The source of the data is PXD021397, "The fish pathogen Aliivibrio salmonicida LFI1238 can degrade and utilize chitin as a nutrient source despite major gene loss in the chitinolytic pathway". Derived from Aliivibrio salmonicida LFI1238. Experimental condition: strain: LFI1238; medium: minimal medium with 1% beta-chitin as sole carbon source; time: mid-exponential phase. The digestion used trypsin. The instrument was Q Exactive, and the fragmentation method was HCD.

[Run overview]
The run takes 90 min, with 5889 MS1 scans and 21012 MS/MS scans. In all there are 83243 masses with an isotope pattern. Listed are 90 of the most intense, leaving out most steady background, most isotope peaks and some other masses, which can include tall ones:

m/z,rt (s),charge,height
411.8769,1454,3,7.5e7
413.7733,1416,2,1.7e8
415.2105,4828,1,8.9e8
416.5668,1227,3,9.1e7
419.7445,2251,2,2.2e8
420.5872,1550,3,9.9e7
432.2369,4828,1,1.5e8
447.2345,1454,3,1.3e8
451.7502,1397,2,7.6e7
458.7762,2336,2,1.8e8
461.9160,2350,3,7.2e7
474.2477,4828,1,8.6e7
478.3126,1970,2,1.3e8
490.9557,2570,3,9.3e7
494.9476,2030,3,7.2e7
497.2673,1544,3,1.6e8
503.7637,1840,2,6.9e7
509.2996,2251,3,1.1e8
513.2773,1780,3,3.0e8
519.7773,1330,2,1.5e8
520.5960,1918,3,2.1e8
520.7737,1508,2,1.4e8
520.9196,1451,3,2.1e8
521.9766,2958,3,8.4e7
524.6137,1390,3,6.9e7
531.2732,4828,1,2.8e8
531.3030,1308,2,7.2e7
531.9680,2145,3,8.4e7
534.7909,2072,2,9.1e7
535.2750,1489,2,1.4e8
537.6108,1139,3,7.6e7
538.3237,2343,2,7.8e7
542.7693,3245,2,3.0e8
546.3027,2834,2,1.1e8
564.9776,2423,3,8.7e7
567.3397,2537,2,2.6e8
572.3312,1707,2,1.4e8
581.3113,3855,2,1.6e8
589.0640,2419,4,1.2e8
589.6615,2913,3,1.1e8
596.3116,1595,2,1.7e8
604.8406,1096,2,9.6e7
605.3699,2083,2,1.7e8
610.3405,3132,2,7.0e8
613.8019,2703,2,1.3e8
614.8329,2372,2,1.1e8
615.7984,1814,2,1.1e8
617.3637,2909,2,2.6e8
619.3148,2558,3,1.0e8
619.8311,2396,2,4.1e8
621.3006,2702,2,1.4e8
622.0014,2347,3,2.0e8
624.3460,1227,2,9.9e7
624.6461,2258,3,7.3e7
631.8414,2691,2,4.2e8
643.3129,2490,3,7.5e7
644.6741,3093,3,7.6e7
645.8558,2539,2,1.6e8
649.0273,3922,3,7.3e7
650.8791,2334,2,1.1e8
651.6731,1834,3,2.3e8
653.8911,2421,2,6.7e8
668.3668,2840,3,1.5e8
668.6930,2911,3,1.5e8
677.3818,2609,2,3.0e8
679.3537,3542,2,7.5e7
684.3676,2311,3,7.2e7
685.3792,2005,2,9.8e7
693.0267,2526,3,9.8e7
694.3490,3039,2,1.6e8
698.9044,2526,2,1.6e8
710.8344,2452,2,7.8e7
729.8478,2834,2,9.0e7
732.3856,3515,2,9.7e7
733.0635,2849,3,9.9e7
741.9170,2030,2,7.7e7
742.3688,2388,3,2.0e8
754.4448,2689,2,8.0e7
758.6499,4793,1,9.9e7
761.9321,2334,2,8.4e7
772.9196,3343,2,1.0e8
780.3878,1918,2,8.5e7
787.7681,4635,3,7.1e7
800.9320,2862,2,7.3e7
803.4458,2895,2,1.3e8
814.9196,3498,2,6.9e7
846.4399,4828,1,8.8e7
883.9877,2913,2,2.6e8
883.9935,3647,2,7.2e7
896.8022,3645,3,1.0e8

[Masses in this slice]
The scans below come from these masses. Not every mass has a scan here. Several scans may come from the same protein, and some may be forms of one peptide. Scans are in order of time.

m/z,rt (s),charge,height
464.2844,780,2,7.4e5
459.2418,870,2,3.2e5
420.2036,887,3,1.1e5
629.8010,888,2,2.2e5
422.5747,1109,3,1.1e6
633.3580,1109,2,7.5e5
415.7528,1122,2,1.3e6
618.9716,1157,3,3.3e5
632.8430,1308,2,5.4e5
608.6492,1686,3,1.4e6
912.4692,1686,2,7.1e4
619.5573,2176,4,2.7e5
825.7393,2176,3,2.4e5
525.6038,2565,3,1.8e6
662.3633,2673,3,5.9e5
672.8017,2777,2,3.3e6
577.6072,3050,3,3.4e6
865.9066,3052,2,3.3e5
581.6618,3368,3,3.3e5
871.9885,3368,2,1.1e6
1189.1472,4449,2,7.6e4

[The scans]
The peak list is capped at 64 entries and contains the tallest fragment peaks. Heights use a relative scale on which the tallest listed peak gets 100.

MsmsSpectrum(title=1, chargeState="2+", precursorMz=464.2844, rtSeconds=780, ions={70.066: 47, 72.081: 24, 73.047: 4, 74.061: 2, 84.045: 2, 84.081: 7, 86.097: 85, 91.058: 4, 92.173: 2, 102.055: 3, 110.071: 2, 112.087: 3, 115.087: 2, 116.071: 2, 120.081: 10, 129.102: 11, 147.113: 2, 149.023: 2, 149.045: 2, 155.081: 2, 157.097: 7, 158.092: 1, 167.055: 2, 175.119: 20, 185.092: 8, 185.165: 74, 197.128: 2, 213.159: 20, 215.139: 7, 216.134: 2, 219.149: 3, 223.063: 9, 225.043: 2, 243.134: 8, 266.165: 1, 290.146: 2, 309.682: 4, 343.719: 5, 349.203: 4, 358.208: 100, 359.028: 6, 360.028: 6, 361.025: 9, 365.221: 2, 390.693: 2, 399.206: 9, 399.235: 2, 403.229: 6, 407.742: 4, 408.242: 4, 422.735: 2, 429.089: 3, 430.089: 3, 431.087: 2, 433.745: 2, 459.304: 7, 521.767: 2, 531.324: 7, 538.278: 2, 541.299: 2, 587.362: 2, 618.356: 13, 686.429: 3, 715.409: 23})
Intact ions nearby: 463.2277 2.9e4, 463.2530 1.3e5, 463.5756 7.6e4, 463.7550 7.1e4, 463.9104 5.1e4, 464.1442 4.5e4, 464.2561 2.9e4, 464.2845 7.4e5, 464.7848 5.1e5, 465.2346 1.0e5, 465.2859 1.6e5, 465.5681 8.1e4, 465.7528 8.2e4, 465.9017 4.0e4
What each peak is: 175.119 [y(1)], 290.146 [y(2)], 403.229 [y(3)], 531.324 [y(4)], 266.165 [y(4)^2], 618.356 [y(5)], 309.682 [y(5)^2], 715.409 [y(6)], 358.208 [y(6)^2], 407.742 [y(7)^2], 213.159 [b(2)], 158.092 [y(1)-NH3], 349.203 [y(6)-H2O^2], 185.165 [a(2)], 157.097 [int. PS-CO], 185.092 [int. PS], 197.128 [int. VP], 216.134 [int. SK], 541.299 [int. PSKLD], 70.066 [P immonium], 72.081 [V immonium], 84.081 [K-NH3 immonium], 86.097 [L/I immonium], 112.087 [R-NH3 immonium], 408.242 [y(7)^2+i]
Shortlist:
1. IVPSKLDR (99%)

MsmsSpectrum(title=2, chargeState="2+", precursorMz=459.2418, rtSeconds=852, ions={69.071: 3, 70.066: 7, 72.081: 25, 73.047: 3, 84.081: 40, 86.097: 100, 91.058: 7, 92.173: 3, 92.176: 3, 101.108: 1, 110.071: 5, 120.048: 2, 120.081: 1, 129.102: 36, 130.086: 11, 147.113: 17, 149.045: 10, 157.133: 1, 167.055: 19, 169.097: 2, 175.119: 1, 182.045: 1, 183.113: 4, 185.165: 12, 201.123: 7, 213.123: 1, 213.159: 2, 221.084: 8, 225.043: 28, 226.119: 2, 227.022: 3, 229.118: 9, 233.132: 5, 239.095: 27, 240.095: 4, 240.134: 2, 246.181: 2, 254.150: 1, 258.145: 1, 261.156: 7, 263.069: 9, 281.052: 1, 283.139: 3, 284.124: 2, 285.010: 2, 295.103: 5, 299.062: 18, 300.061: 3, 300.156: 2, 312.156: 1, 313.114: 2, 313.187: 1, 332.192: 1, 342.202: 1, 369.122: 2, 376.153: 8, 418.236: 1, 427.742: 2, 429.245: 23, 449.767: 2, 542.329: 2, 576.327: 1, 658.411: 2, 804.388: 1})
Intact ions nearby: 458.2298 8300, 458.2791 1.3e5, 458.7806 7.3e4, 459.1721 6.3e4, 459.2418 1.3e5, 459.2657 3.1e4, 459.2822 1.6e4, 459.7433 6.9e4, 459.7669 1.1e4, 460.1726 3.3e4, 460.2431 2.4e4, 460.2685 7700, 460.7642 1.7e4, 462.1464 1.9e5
What each peak is: 147.113 [y(1)], 261.156 [y(2)], 332.192 [y(3)], 429.245 [y(4)], 542.329 [y(5)], 804.388 [y(7)], 229.118 [b(2)], 376.153 [b(3)], 129.102 [y(1)-H2O], 130.086 [y(1)-NH3], 312.156 [b(3)-CH4SO], 201.123 [a(2)], 283.139 [int. PAN], 70.066 [P immonium], 84.081 [K-NH3 immonium], 86.097 [L/I immonium], 101.108 [K immonium]
Shortlist:
1. IDM[Oxidation]IPANK (99%)

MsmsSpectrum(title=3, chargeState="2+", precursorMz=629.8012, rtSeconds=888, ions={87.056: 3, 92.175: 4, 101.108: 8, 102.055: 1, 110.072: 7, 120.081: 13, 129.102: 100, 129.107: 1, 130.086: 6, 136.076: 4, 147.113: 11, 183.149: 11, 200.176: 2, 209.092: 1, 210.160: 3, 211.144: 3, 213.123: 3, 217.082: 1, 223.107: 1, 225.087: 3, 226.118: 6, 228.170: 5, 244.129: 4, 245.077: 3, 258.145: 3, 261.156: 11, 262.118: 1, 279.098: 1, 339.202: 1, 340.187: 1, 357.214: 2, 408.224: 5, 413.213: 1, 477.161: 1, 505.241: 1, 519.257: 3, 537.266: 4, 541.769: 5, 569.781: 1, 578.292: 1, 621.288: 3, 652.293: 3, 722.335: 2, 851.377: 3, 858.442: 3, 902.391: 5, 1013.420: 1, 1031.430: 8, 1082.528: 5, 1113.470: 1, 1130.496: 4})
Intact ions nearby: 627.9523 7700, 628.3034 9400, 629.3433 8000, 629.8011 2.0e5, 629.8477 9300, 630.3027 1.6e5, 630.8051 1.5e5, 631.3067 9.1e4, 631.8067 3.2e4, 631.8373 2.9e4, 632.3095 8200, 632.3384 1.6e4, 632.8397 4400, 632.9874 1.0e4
What each peak is: 147.113 [y(1)], 261.156 [y(2)], 408.224 [y(3)], 537.266 [y(4)], 652.293 [y(5)], 902.391 [y(7)], 1031.430 [y(8)], 1130.496 [y(9)], 228.170 [b(2)], 357.214 [b(3)], 722.335 [b(6)], 851.377 [b(7)], 129.102 [y(1)-H2O], 130.086 [y(1)-NH3], 244.129 [y(2)-NH3], 519.257 [y(4)-H2O], 1013.420 [y(8)-H2O], 1113.470 [y(9)-NH3], 210.160 [b(2)-H2O], 211.144 [b(2)-NH3], 339.202 [b(3)-H2O], 340.187 [b(3)-NH3], 101.108 [a(1)], 200.176 [a(2)], 621.288 [p-NH3^2], 217.082 [int. ES], 245.077 [int. DE], 262.118 [int. FN], 279.098 [int. YD], 87.056 [N immonium], 102.055 [E immonium], 120.081 [F immonium], 136.076 [Y immonium]
Shortlist:
1. KVESYDEFNK (99%)

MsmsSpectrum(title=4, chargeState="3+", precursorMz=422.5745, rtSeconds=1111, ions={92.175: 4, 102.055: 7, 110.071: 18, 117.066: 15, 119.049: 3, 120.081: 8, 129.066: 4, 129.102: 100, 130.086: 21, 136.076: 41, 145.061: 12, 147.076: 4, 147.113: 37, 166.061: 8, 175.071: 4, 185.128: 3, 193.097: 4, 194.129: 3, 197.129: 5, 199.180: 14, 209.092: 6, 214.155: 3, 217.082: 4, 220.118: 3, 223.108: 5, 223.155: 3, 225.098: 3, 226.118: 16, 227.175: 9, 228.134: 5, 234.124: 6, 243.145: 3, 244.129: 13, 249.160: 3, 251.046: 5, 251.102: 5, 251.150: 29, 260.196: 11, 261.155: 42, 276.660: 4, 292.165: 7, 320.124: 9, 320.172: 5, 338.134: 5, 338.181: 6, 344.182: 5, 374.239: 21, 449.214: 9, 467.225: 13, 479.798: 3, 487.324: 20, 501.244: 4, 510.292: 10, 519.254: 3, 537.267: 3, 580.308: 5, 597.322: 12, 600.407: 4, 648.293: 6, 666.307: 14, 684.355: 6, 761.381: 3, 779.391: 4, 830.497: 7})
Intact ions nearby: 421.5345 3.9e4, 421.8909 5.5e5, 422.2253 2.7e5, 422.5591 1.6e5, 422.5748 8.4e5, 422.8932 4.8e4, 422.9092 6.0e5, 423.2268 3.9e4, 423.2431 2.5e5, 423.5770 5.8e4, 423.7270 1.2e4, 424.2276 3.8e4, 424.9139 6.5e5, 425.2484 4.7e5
What each peak is: 147.113 [y(1)], 261.155 [y(2)], 374.239 [y(3)], 487.324 [y(4)], 600.407 [y(5)], 830.497 [y(7)], 479.798 [y(8)^2], 145.061 [b(2)], 537.267 [b(5)], 666.307 [b(6)], 779.391 [b(7)], 129.102 [y(1)-H2O], 130.086 [y(1)-NH3], 243.145 [y(2)-H2O], 244.129 [y(2)-NH3], 519.254 [b(5)-H2O], 648.293 [b(6)-H2O], 761.381 [b(7)-H2O], 117.066 [a(2)], 344.182 [int. TEI], 102.055 [E immonium], 136.076 [Y immonium]
Shortlist:
1. SGYKTEILINK (99%)
Probable second peptide in the scan: LHSELSSSYLK, charge 3, m/z 421.89; its peaks: 251.150 [b(2)], 260.196 [y(2)], 338.181 [b(3)], 467.225 [b(4)], 510.292 [y(4)], 580.308 [b(5)], 597.322 [y(5)], 684.355 [y(6)]

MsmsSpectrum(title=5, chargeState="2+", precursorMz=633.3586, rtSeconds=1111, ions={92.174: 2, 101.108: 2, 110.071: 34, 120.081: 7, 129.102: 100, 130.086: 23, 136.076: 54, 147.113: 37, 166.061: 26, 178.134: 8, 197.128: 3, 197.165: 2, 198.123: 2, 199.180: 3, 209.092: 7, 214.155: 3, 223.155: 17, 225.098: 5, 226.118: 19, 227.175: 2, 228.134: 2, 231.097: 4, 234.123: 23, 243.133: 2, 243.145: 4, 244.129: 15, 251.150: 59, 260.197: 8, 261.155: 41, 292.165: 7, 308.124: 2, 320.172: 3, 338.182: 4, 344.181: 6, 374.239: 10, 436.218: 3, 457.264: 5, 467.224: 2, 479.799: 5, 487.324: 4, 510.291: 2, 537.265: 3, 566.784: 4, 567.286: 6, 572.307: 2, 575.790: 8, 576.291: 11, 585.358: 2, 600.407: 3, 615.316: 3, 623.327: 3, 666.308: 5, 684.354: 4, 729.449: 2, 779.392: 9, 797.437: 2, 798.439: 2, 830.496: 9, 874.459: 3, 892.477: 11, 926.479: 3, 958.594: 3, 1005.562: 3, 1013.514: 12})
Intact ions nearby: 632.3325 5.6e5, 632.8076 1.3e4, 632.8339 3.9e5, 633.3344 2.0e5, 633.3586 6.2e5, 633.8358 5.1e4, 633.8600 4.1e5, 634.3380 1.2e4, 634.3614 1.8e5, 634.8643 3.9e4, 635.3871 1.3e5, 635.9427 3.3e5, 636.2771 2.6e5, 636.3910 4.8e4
Same neutral mass as scan 4, in a different charge state and at about the same time. The peaks in common include scan 4's b(7), y(1), y(2), y(3), y(4), y(5), y(7) and y(8)^2.
What each peak is: 147.113 [y(1)], 261.155 [y(2)], 374.239 [y(3)], 487.324 [y(4)], 600.407 [y(5)], 729.449 [y(6)], 830.496 [y(7)], 958.594 [y(8)], 479.799 [y(8)^2], 308.124 [b(3)], 436.218 [b(4)], 537.265 [b(5)], 666.308 [b(6)], 779.392 [b(7)], 892.477 [b(8)], 1005.562 [b(9)], 129.102 [y(1)-H2O], 130.086 [y(1)-NH3], 243.145 [y(2)-H2O], 244.129 [y(2)-NH3], 874.459 [b(8)-H2O], 344.181 [int. TEI], 457.264 [int. TEIL], 101.108 [K immonium], 136.076 [Y immonium]
Shortlist:
1. SGYKTEILINK (99%)
Probable second peptide in the scan: LHSELSSSYLK, charge 2, m/z 632.33; its peaks: 251.150 [b(2)], 260.197 [y(2)], 338.182 [b(3)], 467.224 [b(4)], 510.291 [y(4)], 684.354 [y(6)], 797.437 [y(7)], 926.479 [y(8)], 1013.514 [y(9)]

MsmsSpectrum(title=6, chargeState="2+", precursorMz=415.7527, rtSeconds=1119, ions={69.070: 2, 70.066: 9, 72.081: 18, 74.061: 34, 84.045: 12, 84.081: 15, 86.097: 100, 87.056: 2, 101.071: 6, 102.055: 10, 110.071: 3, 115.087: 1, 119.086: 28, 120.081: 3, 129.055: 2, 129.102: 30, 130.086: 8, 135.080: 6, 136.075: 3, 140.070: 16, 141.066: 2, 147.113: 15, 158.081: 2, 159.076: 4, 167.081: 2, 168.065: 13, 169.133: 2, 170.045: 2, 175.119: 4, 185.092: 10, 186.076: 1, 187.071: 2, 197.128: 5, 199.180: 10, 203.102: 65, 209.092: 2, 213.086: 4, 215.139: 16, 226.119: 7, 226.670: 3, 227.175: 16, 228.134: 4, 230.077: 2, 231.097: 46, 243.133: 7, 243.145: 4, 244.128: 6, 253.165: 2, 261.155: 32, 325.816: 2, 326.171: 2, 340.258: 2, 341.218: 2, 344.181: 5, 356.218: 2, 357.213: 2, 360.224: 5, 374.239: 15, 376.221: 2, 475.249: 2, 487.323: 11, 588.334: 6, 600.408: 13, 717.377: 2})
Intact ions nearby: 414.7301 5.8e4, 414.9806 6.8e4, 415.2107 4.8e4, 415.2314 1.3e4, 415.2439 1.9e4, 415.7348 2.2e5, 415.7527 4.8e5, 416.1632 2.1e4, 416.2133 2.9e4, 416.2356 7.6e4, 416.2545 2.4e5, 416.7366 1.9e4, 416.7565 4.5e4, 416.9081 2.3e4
Relative to scan 4, the neutral mass is about 435.21 Da lighter. Recurring here: that scan's y(1), y(2), y(3), y(4) and y(5). Shifted by that mass: that scan's b(6) to 231.097 (b(2) here), b(7) to 344.181 (b(3) here).
What each peak is: 147.113 [y(1)], 261.155 [y(2)], 374.239 [y(3)], 487.323 [y(4)], 600.408 [y(5)], 231.097 [b(2)], 344.181 [b(3)], 129.102 [y(1)-H2O], 130.086 [y(1)-NH3], 243.145 [y(2)-H2O], 244.128 [y(2)-NH3], 357.213 [y(3)-NH3], 213.086 [b(2)-H2O], 326.171 [b(3)-H2O], 74.061 [a(1)], 203.102 [a(2)], 199.180 [int. IL-CO], 227.175 [int. IL], 228.134 [int. IN], 340.258 [int. ILI], 341.218 [int. LIN], 84.045 [E-H2O immonium], 84.081 [K-NH3 immonium], 86.097 [L/I immonium], 87.056 [N immonium], 102.055 [E immonium]
Shortlist:
1. TEILINK (99%)
Probable second peptide in the scan: LEIDGGVK, charge 2, m/z 415.73; its peaks: 243.133 [b(2)], 356.218 [b(3)], 360.224 [y(4)], 475.249 [y(5)], 588.334 [y(6)], 717.377 [y(7)]

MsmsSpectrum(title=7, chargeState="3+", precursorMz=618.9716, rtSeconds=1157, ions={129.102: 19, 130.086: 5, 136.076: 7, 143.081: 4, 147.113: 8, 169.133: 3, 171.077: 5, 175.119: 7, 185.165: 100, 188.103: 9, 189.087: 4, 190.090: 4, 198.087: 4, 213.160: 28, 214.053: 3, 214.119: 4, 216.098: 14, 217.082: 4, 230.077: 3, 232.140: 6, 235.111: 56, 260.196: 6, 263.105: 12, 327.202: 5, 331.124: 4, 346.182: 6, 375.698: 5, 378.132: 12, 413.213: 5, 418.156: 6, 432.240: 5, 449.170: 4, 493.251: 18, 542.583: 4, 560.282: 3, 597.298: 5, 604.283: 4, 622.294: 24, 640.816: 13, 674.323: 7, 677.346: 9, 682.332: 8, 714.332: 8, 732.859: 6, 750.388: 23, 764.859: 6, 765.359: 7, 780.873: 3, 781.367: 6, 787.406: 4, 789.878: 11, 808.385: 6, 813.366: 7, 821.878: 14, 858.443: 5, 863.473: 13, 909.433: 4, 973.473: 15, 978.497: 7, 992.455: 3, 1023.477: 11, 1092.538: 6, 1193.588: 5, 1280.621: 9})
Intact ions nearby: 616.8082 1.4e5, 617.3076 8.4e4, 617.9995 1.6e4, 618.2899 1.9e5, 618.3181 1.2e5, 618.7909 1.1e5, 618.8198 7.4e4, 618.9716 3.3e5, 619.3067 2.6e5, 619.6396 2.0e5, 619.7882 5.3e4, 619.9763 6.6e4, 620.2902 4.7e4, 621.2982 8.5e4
What each peak is: 175.119 [y(1)], 232.140 [y(2)], 346.182 [y(3)], 493.251 [y(4)], 622.294 [y(5)], 750.388 [y(6)], 375.698 [y(6)^2], 863.473 [y(7)], 432.240 [y(7)^2], 978.497 [y(8)], 1092.538 [y(9)], 1193.588 [y(10)], 597.298 [y(10)^2], 1280.621 [y(11)], 640.816 [y(11)^2], 714.332 [y(12)^2], 764.859 [y(13)^2], 821.878 [y(14)^2], 213.160 [b(2)], 327.202 [b(3)], 604.283 [y(5)-H2O], 682.332 [y(12)-CH4SO^2], 732.859 [y(13)-CH4SO^2], 789.878 [y(14)-CH4SO^2], 813.366 [y(14)-NH3^2], 185.165 [a(2)], 171.077 [int. ST-H2O], 188.103 [int. NT-CO], 189.087 [int. ST], 198.087 [int. NT-H2O], 214.119 [int. VN], 216.098 [int. NT], 230.077 [int. ND], 331.124 [int. TND], 418.156 [int. STND], 765.359 [y(13)^2+i]
Shortlist:
1. LVNTM[Oxidation]STNDIKEFNGR (99%)

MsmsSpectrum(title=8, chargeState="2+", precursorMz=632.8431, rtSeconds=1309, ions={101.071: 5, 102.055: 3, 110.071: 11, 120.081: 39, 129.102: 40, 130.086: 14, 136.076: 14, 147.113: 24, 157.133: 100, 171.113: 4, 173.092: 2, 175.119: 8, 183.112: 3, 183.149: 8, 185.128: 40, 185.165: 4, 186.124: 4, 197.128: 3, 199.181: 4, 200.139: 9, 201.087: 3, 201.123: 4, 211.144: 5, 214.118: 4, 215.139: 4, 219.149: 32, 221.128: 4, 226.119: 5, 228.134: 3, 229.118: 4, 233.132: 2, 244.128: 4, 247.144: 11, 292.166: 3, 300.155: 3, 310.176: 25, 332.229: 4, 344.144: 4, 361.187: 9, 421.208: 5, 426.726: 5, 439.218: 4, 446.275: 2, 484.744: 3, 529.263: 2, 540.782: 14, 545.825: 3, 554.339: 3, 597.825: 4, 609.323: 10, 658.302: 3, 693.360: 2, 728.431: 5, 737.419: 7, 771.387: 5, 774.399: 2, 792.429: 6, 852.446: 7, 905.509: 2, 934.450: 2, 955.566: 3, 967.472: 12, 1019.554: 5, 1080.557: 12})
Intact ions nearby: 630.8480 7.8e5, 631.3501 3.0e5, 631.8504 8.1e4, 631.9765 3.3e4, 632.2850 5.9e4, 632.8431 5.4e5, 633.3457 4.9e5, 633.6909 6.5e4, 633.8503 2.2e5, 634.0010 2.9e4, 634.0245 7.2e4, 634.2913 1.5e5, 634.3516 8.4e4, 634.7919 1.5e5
What each peak is: 147.113 [y(1)], 310.176 [y(2)], 439.218 [y(3)], 609.323 [y(5)], 737.419 [y(6)], 852.446 [y(7)], 426.726 [y(7)^2], 967.472 [y(8)], 1080.557 [y(9)], 540.782 [y(9)^2], 185.128 [b(2)], 129.102 [y(1)-H2O], 130.086 [y(1)-NH3], 292.166 [y(2)-H2O], 421.208 [y(3)-H2O], 157.133 [a(2)], 171.113 [int. GI], 186.124 [int. KG], 201.123 [int. LD-CO], 229.118 [int. LD], 244.128 [int. DK], 300.155 [int. GIE], 344.144 [int. LDD], 102.055 [E immonium], 136.076 [Y immonium]
Shortlist:
1. AILDDKGIEYK (99%)
Probable second peptide in the scan: FVNIVM[Oxidation]VDGKK, charge 2, m/z 633.35; its peaks: 247.144 [b(2)], 332.229 [y(3)], 361.187 [b(3)], 693.360 [y(6)], 792.429 [y(7)], 905.509 [y(8)], 1019.554 [y(9)]

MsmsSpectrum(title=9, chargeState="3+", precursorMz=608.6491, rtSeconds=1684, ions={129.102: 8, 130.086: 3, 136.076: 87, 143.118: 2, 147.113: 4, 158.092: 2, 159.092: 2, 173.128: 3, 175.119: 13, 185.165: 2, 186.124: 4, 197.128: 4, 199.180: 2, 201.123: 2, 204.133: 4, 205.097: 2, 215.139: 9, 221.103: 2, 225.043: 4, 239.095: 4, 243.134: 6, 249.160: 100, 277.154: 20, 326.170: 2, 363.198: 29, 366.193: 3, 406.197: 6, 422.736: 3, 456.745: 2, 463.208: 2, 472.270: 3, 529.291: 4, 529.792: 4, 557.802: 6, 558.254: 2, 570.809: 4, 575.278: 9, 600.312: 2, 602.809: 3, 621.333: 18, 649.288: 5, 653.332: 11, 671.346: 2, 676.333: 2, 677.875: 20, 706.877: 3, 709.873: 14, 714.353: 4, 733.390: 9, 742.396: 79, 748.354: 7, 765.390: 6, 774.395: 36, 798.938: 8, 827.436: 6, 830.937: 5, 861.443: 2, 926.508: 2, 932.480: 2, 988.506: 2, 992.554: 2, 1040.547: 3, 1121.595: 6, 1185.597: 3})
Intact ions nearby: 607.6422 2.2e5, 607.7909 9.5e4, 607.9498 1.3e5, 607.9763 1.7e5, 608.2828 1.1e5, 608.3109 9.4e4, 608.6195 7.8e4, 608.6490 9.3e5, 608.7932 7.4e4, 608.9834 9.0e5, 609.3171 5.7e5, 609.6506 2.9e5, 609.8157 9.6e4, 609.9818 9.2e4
What each peak is: 175.119 [y(1)], 363.198 [y(3)], 575.278 [y(5)], 366.193 [y(6)^2], 422.736 [y(7)^2], 472.270 [y(8)^2], 529.291 [y(9)^2], 602.809 [y(10)^2], 653.332 [y(11)^2], 709.873 [y(12)^2], 774.395 [y(13)^2], 830.937 [y(14)^2], 277.154 [b(2)], 406.197 [b(3)], 158.092 [y(1)-NH3], 558.254 [y(5)-NH3], 714.353 [y(6)-NH3], 827.436 [y(7)-NH3], 926.508 [y(8)-NH3], 1040.547 [y(9)-NH3], 570.809 [y(10)-CH4SO^2], 621.333 [y(11)-CH4SO^2], 677.875 [y(12)-CH4SO^2], 742.396 [y(13)-CH4SO^2], 765.390 [y(13)-H2O^2], 798.938 [y(14)-CH4SO^2], 249.160 [a(2)], 197.128 [int. LT-H2O], 215.139 [int. LT], 243.134 [int. IE], 136.076 [Y immonium], 529.792 [y(9)^2+i]
Shortlist:
1. YIELTM[Oxidation]NVIRPDSTR (99%)
Probable second peptide in the scan: ETGKPVYNAIVWQC[Carbamidomethyl]R, charge 3, m/z 607.64; its peaks: 463.208 [y(3)], 649.288 [y(4)], 748.354 [y(5)], 861.443 [y(6)], 932.480 [y(7)]

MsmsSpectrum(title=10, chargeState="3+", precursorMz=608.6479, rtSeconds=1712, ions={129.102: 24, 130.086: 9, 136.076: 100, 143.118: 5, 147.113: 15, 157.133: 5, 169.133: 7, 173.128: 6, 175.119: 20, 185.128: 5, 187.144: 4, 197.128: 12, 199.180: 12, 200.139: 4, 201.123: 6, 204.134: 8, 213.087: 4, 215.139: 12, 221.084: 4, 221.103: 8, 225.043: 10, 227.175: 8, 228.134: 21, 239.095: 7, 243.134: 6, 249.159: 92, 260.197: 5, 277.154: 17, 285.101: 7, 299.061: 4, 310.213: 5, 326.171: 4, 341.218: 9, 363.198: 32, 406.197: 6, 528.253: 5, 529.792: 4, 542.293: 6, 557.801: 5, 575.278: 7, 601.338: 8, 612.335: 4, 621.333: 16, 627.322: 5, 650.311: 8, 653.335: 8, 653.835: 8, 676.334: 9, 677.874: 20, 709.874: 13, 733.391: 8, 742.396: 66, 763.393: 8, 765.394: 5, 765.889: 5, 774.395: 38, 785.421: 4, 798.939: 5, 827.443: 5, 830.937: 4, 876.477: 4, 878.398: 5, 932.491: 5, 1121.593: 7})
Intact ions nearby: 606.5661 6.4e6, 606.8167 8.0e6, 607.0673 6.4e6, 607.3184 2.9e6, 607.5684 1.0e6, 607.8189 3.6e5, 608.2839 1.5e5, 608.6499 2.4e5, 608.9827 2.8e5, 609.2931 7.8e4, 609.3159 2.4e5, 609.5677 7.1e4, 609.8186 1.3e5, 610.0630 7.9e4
Same precursor as scan 9 and at about the same time. Recurring here: scan 9's b(3), y(1), y(3), y(5), y(11)^2, y(12)^2, y(13)^2 and y(14)^2.
What each peak is: 175.119 [y(1)], 363.198 [y(3)], 575.278 [y(5)], 653.335 [y(11)^2], 709.874 [y(12)^2], 774.395 [y(13)^2], 830.937 [y(14)^2], 277.154 [b(2)], 406.197 [b(3)], 827.443 [y(7)-NH3], 621.333 [y(11)-CH4SO^2], 677.874 [y(12)-CH4SO^2], 742.396 [y(13)-CH4SO^2], 765.394 [y(13)-H2O^2], 798.939 [y(14)-CH4SO^2], 765.889 [b(13)-H2O^2], 249.159 [a(2)], 187.144 [int. LT-CO], 197.128 [int. LT-H2O], 213.087 [int. PD], 215.139 [int. LT], 243.134 [int. IE], 136.076 [Y immonium], 653.835 [y(11)^2+i]
Shortlist:
1. YIELTM[Oxidation]NVIRPDSTR (99%)

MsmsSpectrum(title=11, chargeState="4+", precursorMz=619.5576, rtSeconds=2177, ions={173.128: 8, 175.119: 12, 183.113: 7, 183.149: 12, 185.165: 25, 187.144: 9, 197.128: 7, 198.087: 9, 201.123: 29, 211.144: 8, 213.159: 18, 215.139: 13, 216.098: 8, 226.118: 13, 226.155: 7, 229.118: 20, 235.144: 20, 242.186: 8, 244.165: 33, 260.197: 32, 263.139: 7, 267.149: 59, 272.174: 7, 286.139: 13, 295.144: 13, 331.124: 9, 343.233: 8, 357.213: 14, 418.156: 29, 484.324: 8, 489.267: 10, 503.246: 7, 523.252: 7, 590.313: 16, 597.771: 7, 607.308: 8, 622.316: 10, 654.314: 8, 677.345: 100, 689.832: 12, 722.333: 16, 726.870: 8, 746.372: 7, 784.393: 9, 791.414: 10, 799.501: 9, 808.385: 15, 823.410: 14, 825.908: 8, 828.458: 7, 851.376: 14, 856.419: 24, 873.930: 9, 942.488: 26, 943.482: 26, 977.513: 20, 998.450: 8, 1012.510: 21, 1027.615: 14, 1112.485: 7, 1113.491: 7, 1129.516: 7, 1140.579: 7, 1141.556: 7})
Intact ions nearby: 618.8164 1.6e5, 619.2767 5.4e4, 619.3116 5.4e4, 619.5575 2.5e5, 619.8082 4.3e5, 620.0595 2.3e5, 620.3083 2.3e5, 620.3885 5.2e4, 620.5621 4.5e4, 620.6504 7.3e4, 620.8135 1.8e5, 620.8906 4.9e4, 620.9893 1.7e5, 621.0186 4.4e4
Compared with scan 3, the neutral mass is about 1216.61 Da heavier. Shared peaks include that scan's b(3), b(6) and b(7).
What each peak is: 260.197 [y(2)], 489.267 [y(4)], 590.313 [y(5)], 677.345 [y(6)], 808.385 [y(7)], 357.213 [b(3)], 607.308 [b(5)], 722.333 [b(6)], 851.376 [b(7)], 998.450 [b(8)], 1112.485 [b(9)], 726.870 [b(12)^2], 242.186 [y(2)-H2O], 211.144 [b(2)-NH3], 825.908 [b(14)-NH3^2], 331.124 [int. TND], 418.156 [int. STND], 1113.491 [b(9)+i]
Shortlist:
1. KVESYDEFNKLVNTMSTNDIK (99%)

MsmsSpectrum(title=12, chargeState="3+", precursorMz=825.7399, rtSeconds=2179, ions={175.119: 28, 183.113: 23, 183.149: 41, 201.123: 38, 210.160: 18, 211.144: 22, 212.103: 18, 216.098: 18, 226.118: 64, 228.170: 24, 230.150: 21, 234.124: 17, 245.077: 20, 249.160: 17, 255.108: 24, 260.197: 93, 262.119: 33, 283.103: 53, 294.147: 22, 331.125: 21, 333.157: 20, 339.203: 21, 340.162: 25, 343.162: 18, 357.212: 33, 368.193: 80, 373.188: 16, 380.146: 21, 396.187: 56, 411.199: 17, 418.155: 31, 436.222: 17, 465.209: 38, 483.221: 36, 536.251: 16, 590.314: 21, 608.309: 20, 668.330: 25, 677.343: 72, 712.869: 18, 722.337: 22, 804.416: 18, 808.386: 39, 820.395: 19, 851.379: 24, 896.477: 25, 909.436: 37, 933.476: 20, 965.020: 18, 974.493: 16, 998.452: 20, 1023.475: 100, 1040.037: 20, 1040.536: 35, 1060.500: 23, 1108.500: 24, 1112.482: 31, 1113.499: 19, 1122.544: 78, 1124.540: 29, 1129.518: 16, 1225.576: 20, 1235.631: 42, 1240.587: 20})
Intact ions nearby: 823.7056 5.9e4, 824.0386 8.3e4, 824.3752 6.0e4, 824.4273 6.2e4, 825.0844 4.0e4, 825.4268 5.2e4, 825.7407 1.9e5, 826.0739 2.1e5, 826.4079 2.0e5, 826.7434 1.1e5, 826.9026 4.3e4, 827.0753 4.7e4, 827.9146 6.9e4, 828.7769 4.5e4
The same neutral mass as scan 11, at another charge and at about the same time. Recurring here: that scan's b(6), b(7), b(8), b(9), y(2), y(5), y(6) and y(7).
What each peak is: 260.197 [y(2)], 590.314 [y(5)], 677.343 [y(6)], 808.386 [y(7)], 909.436 [y(8)], 1023.475 [y(9)], 1122.544 [y(10)], 1235.631 [y(11)], 1124.540 [y(19)^2], 228.170 [b(2)], 357.212 [b(3)], 722.337 [b(6)], 851.379 [b(7)], 998.452 [b(8)], 1112.482 [b(9)], 1240.587 [b(10)], 1108.500 [b(19)^2], 396.187 [y(7)-NH3^2], 804.416 [y(14)-NH3^2], 210.160 [b(2)-H2O], 211.144 [b(2)-NH3], 339.203 [b(3)-H2O], 668.330 [b(11)-H2O^2], 216.098 [int. NT], 234.124 [int. FN-CO], 245.077 [int. DE], 262.119 [int. FN], 331.125 [int. TND], 343.162 [int. NDI], 380.146 [int. ESY], 418.155 [int. STND]
Shortlist:
1. KVESYDEFNKLVNTMSTNDIK (99%)

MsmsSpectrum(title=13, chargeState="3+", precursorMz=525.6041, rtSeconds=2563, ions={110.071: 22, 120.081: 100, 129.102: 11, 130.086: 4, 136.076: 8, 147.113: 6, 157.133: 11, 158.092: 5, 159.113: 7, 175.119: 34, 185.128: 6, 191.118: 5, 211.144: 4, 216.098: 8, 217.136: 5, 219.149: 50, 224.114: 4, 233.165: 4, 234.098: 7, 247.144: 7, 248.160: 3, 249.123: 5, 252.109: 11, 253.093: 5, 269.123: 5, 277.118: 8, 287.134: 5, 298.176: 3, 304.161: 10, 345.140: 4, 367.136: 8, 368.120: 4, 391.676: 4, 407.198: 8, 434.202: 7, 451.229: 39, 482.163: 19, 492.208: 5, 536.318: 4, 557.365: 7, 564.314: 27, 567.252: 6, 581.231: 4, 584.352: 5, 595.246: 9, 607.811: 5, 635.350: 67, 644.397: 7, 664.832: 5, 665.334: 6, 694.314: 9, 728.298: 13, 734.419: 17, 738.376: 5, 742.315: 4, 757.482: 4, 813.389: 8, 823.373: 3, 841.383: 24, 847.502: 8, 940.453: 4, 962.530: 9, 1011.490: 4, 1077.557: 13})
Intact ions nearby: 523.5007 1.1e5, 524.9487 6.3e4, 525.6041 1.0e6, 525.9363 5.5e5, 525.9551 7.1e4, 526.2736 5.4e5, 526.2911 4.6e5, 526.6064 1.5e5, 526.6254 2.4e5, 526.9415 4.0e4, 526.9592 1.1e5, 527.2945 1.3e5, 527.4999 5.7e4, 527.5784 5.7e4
What each peak is: 175.119 [y(1)], 451.229 [y(3)], 564.314 [y(4)], 635.350 [y(5)], 734.419 [y(6)], 847.502 [y(7)], 962.530 [y(8)], 1077.557 [y(9)], 607.811 [y(10)^2], 664.832 [y(12)^2], 247.144 [b(2)], 728.298 [b(7)], 841.383 [b(8)], 940.453 [b(9)], 1011.490 [b(10)], 158.092 [y(1)-NH3], 287.134 [y(2)-NH3], 434.202 [y(3)-NH3], 823.373 [b(8)-H2O], 219.149 [a(2)], 813.389 [a(8)], 157.133 [int. AL-CO], 185.128 [int. AL], 249.123 [int. FE-CO], 252.109 [int. GGH], 253.093 [int. HD], 277.118 [int. FE], 367.136 [int. GGHD], 368.120 [int. HDD], 110.071 [H immonium], 120.081 [F immonium], 665.334 [y(12)^2+i]
Shortlist:
1. FVGGHDDLVALFER (99%)
Probable second peptide in the scan: SQEFISQLSPLVTK, charge 3, m/z 526.29; its peaks: 147.113 [y(1)], 216.098 [b(2)], 248.160 [y(2)], 345.140 [b(3)], 492.208 [b(4)], 557.365 [y(5)], 644.397 [y(6)], 757.482 [y(7)]

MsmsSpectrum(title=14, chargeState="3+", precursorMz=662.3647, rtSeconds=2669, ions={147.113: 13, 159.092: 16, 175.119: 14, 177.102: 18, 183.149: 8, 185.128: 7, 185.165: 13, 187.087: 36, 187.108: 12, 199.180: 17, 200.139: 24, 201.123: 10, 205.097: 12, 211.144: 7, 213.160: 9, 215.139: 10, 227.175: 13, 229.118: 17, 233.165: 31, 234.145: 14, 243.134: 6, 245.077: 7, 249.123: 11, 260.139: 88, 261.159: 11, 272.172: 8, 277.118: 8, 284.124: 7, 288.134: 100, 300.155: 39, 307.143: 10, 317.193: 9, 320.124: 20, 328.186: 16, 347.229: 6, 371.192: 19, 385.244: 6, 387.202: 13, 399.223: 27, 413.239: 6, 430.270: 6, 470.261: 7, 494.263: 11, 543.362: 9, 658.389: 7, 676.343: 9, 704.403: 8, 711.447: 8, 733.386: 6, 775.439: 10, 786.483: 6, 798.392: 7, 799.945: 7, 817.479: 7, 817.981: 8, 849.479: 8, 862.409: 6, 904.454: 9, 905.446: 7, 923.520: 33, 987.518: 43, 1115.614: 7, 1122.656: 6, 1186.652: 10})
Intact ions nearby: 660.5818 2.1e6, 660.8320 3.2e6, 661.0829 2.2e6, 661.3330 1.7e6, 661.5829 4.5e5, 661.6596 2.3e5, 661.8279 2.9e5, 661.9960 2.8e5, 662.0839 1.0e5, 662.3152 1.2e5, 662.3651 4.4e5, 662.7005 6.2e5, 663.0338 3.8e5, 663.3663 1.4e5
What each peak is: 147.113 [y(1)], 234.145 [y(2)], 347.229 [y(3)], 494.263 [y(4)], 704.403 [y(6)], 775.439 [y(7)], 987.518 [y(9)], 1115.614 [y(10)], 1186.652 [y(11)], 799.945 [y(15)^2], 849.479 [y(16)^2], 288.134 [b(2)], 387.202 [b(3)], 923.520 [y(9)-CH4SO], 1122.656 [y(11)-CH4SO], 817.479 [y(16)-CH4SO^2], 260.139 [a(2)], 284.124 [int. PDA], 300.155 [int. IDA], 328.186 [int. VID], 371.192 [int. DAIA], 399.223 [int. VIDA], 413.239 [int. IDAI], 159.092 [W immonium], 817.981 [y(16)-CH4SO^2+i]
Shortlist:
1. TWVIDAIAKPDAPIM[Oxidation]LSK (99%)
Probable second peptide in the scan: IFEFDENGNMKDLLAAR, charge 3, m/z 661.66; its peaks: 175.119 [y(1)], 261.159 [b(2)], 317.193 [y(3)], 543.362 [y(5)], 658.389 [y(6)], 786.483 [y(7)]

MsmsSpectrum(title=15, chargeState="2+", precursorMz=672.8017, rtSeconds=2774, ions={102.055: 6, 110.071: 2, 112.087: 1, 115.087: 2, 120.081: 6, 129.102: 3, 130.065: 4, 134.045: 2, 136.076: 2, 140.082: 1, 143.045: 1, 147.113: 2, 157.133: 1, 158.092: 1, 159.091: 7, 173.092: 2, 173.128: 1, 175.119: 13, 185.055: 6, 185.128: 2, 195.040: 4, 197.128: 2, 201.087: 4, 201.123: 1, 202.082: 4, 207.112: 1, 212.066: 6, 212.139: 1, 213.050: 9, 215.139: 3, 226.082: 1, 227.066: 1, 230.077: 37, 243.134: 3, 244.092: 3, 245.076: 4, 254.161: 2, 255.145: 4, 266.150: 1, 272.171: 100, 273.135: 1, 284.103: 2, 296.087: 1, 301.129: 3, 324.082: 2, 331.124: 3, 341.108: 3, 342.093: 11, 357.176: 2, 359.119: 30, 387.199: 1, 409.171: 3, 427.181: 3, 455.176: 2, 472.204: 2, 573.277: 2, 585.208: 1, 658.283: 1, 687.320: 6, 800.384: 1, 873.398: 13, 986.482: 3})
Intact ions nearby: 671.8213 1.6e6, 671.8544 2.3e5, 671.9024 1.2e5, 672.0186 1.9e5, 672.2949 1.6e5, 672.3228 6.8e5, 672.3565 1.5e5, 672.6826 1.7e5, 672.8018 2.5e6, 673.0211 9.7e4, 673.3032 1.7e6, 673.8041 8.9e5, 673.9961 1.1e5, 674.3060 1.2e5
What each peak is: 175.119 [y(1)], 272.171 [y(2)], 387.199 [y(3)], 573.277 [y(4)], 687.320 [y(5)], 873.398 [y(6)], 986.482 [y(7)], 230.077 [b(2)], 359.119 [b(3)], 472.204 [b(4)], 658.283 [b(5)], 158.092 [y(1)-NH3], 254.161 [y(2)-H2O], 255.145 [y(2)-NH3], 212.066 [b(2)-H2O], 213.050 [b(2)-NH3], 341.108 [b(3)-H2O], 342.093 [b(3)-NH3], 455.176 [b(4)-NH3], 202.082 [a(2)], 331.124 [a(3)], 215.139 [int. EI-CO], 226.082 [int. NE-H2O], 243.134 [int. EI], 244.092 [int. NE], 273.135 [int. WN-CO], 301.129 [int. WN], 357.176 [int. NEI], 102.055 [E immonium], 112.087 [R-NH3 immonium], 159.091 [W immonium]
Shortlist:
1. DNEIWNWDPR (99%)

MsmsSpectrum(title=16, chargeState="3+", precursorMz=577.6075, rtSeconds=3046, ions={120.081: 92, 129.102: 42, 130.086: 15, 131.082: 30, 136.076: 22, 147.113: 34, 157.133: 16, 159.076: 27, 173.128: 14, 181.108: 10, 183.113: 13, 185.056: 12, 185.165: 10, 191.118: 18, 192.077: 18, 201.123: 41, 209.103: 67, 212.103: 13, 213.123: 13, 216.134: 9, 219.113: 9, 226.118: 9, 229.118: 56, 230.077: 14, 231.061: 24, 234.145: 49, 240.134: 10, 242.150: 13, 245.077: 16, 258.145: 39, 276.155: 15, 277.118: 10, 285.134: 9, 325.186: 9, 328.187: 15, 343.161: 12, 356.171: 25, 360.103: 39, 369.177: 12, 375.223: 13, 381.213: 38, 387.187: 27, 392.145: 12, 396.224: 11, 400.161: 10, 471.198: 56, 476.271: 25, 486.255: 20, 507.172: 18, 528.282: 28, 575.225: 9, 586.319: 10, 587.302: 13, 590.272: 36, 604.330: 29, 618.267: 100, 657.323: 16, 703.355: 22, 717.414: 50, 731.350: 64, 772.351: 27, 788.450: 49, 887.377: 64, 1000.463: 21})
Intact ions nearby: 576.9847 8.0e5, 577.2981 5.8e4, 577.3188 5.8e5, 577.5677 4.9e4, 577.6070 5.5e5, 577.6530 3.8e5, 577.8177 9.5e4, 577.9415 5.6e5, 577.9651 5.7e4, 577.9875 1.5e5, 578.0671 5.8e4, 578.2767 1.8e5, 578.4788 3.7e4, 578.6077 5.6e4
What each peak is: 147.113 [y(1)], 234.145 [y(2)], 381.213 [y(3)], 528.282 [y(4)], 657.323 [y(5)], 772.351 [y(6)], 887.377 [y(7)], 1000.463 [y(8)], 209.103 [b(2)], 356.171 [b(3)], 471.198 [b(4)], 618.267 [b(5)], 731.350 [b(6)], 129.102 [y(1)-H2O], 130.086 [y(1)-NH3], 216.134 [y(2)-H2O], 181.108 [a(2)], 590.272 [a(5)], 703.355 [a(6)], 201.123 [int. ID-CO], 229.118 [int. ID], 231.061 [int. DD], 245.077 [int. DE], 277.118 [int. EF], 285.134 [int. HF], 360.103 [int. DDE], 392.145 [int. DEF], 400.161 [int. HFD], 507.172 [int. DDEF], 120.081 [F immonium]
Shortlist:
1. AHFDFIIDDEFFSK (99%)

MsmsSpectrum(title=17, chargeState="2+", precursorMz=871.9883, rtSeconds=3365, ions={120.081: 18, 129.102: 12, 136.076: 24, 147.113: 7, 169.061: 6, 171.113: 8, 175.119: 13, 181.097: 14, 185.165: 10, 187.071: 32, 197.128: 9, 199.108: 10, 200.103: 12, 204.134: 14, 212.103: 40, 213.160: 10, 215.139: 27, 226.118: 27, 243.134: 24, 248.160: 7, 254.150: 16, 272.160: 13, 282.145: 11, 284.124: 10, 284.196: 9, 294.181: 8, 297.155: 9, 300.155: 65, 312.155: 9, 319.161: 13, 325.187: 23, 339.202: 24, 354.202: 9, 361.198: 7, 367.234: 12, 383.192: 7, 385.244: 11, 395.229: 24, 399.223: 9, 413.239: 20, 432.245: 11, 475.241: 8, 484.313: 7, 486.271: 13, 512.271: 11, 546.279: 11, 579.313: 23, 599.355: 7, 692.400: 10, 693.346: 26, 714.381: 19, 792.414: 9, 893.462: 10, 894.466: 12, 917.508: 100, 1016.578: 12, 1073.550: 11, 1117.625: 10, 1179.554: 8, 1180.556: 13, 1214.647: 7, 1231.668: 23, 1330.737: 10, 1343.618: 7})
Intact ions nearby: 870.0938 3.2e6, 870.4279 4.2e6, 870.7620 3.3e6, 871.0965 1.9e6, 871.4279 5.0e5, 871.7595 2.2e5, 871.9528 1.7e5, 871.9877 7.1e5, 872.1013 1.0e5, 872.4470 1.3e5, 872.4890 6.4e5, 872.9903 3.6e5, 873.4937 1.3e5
What each peak is: 147.113 [y(1)], 204.134 [y(2)], 319.161 [y(3)], 432.245 [y(4)], 579.313 [y(5)], 692.400 [y(6)], 917.508 [y(8)], 1016.578 [y(9)], 1117.625 [y(10)], 1231.668 [y(11)], 1330.737 [y(12)], 187.071 [b(2)], 300.155 [b(3)], 413.239 [b(4)], 129.102 [y(1)-H2O], 1214.647 [y(11)-NH3], 169.061 [b(2)-H2O], 282.145 [b(3)-H2O], 395.229 [b(4)-H2O], 272.160 [a(3)], 385.244 [a(4)], 171.113 [int. GI], 185.165 [int. LV-CO], 197.128 [int. VP], 213.160 [int. LV], 226.118 [int. PQ], 284.196 [int. GIL], 325.187 [int. VPQ], 339.202 [int. PQI], 486.271 [int. PQIF], 599.355 [int. PQIFL], 714.381 [int. PQIFLD], 120.081 [F immonium]
Shortlist:
1. EGILVNTVPQIFLDGK (99%)

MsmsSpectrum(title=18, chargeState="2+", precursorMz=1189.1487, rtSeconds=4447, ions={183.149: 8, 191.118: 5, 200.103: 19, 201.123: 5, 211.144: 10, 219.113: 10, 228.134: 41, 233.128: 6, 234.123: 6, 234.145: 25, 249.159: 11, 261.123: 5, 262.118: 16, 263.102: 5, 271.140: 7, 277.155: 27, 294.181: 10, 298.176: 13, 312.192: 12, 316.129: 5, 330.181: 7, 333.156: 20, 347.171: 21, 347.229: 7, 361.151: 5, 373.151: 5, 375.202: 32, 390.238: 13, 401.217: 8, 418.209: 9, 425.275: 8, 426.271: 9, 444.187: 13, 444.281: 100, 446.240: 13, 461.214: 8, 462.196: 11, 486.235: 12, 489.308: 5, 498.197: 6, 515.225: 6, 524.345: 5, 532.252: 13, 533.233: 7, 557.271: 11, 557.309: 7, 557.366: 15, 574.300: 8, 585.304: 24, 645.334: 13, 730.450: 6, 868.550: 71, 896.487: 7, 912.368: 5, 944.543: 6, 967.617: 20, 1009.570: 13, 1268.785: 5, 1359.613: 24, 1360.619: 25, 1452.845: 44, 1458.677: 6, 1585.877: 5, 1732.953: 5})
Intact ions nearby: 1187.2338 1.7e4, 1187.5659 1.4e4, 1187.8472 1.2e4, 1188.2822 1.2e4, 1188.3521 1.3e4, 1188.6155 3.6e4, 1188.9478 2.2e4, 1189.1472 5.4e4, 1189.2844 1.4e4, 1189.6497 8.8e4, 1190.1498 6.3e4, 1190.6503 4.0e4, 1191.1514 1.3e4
What each peak is: no assignments
Shortlist: unassigned

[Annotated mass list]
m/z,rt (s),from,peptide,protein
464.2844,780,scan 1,IVPSKLDR,Membrane protein (B6EJY9)
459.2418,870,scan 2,IDM[Oxidation]IPANK,Membrane protein (B6EJY9)
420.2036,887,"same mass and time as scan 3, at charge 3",KVESYDEFNK,Membrane protein (B6EJY9)
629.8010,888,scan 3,KVESYDEFNK,Membrane protein (B6EJY9)
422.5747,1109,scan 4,SGYKTEILINK,Membrane protein (B6EJY9)
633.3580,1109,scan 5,SGYKTEILINK,Membrane protein (B6EJY9)
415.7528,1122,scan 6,TEILINK,Membrane protein (B6EJY9)
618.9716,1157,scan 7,LVNTM[Oxidation]STNDIKEFNGR,Membrane protein (B6EJY9)
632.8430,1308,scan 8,AILDDKGIEYK,Glutaredoxin-3 (Grx3) (B6EMJ5)
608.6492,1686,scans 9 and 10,YIELTM[Oxidation]NVIRPDSTR,Membrane protein (B6EJY9)
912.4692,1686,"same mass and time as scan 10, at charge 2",YIELTM[Oxidation]NVIRPDSTR,Membrane protein (B6EJY9)
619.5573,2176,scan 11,KVESYDEFNKLVNTMSTNDIK,Membrane protein (B6EJY9)
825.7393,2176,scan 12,KVESYDEFNKLVNTMSTNDIK,Membrane protein (B6EJY9)
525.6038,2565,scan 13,FVGGHDDLVALFER,Glutaredoxin-3 (Grx3) (B6EMJ5)
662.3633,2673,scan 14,TWVIDAIAKPDAPIM[Oxidation]LSK,Membrane protein (B6EJY9)
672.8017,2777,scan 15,DNEIWNWDPR,Membrane protein (B6EJY9)
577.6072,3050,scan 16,AHFDFIIDDEFFSK,Membrane protein (B6EJY9)
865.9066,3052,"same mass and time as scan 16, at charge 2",AHFDFIIDDEFFSK,Membrane protein (B6EJY9)
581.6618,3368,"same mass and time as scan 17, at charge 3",EGILVNTVPQIFLDGK,Glutaredoxin-3 (Grx3) (B6EMJ5)
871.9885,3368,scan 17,EGILVNTVPQIFLDGK,Glutaredoxin-3 (Grx3) (B6EMJ5)
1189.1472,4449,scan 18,unassigned,-

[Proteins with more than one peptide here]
- Scans 1, 2, 3, 4, 5, 6, 7, 9, 10, 11, 12, 14, 15 and 16: 11 peptides of Membrane protein (VSAL_I1251, B6EJY9). These scans cover residues 54-68, 101-110, 117-124, 161-178, 192-217 and 223-255 of its 263 residues.
- Scans 8, 13 and 17: 3 peptides of Glutaredoxin-3 (Grx3) (VSAL_I1696, B6EMJ5). These scans cover residues 23-33 and 54-83 of its 95 residues.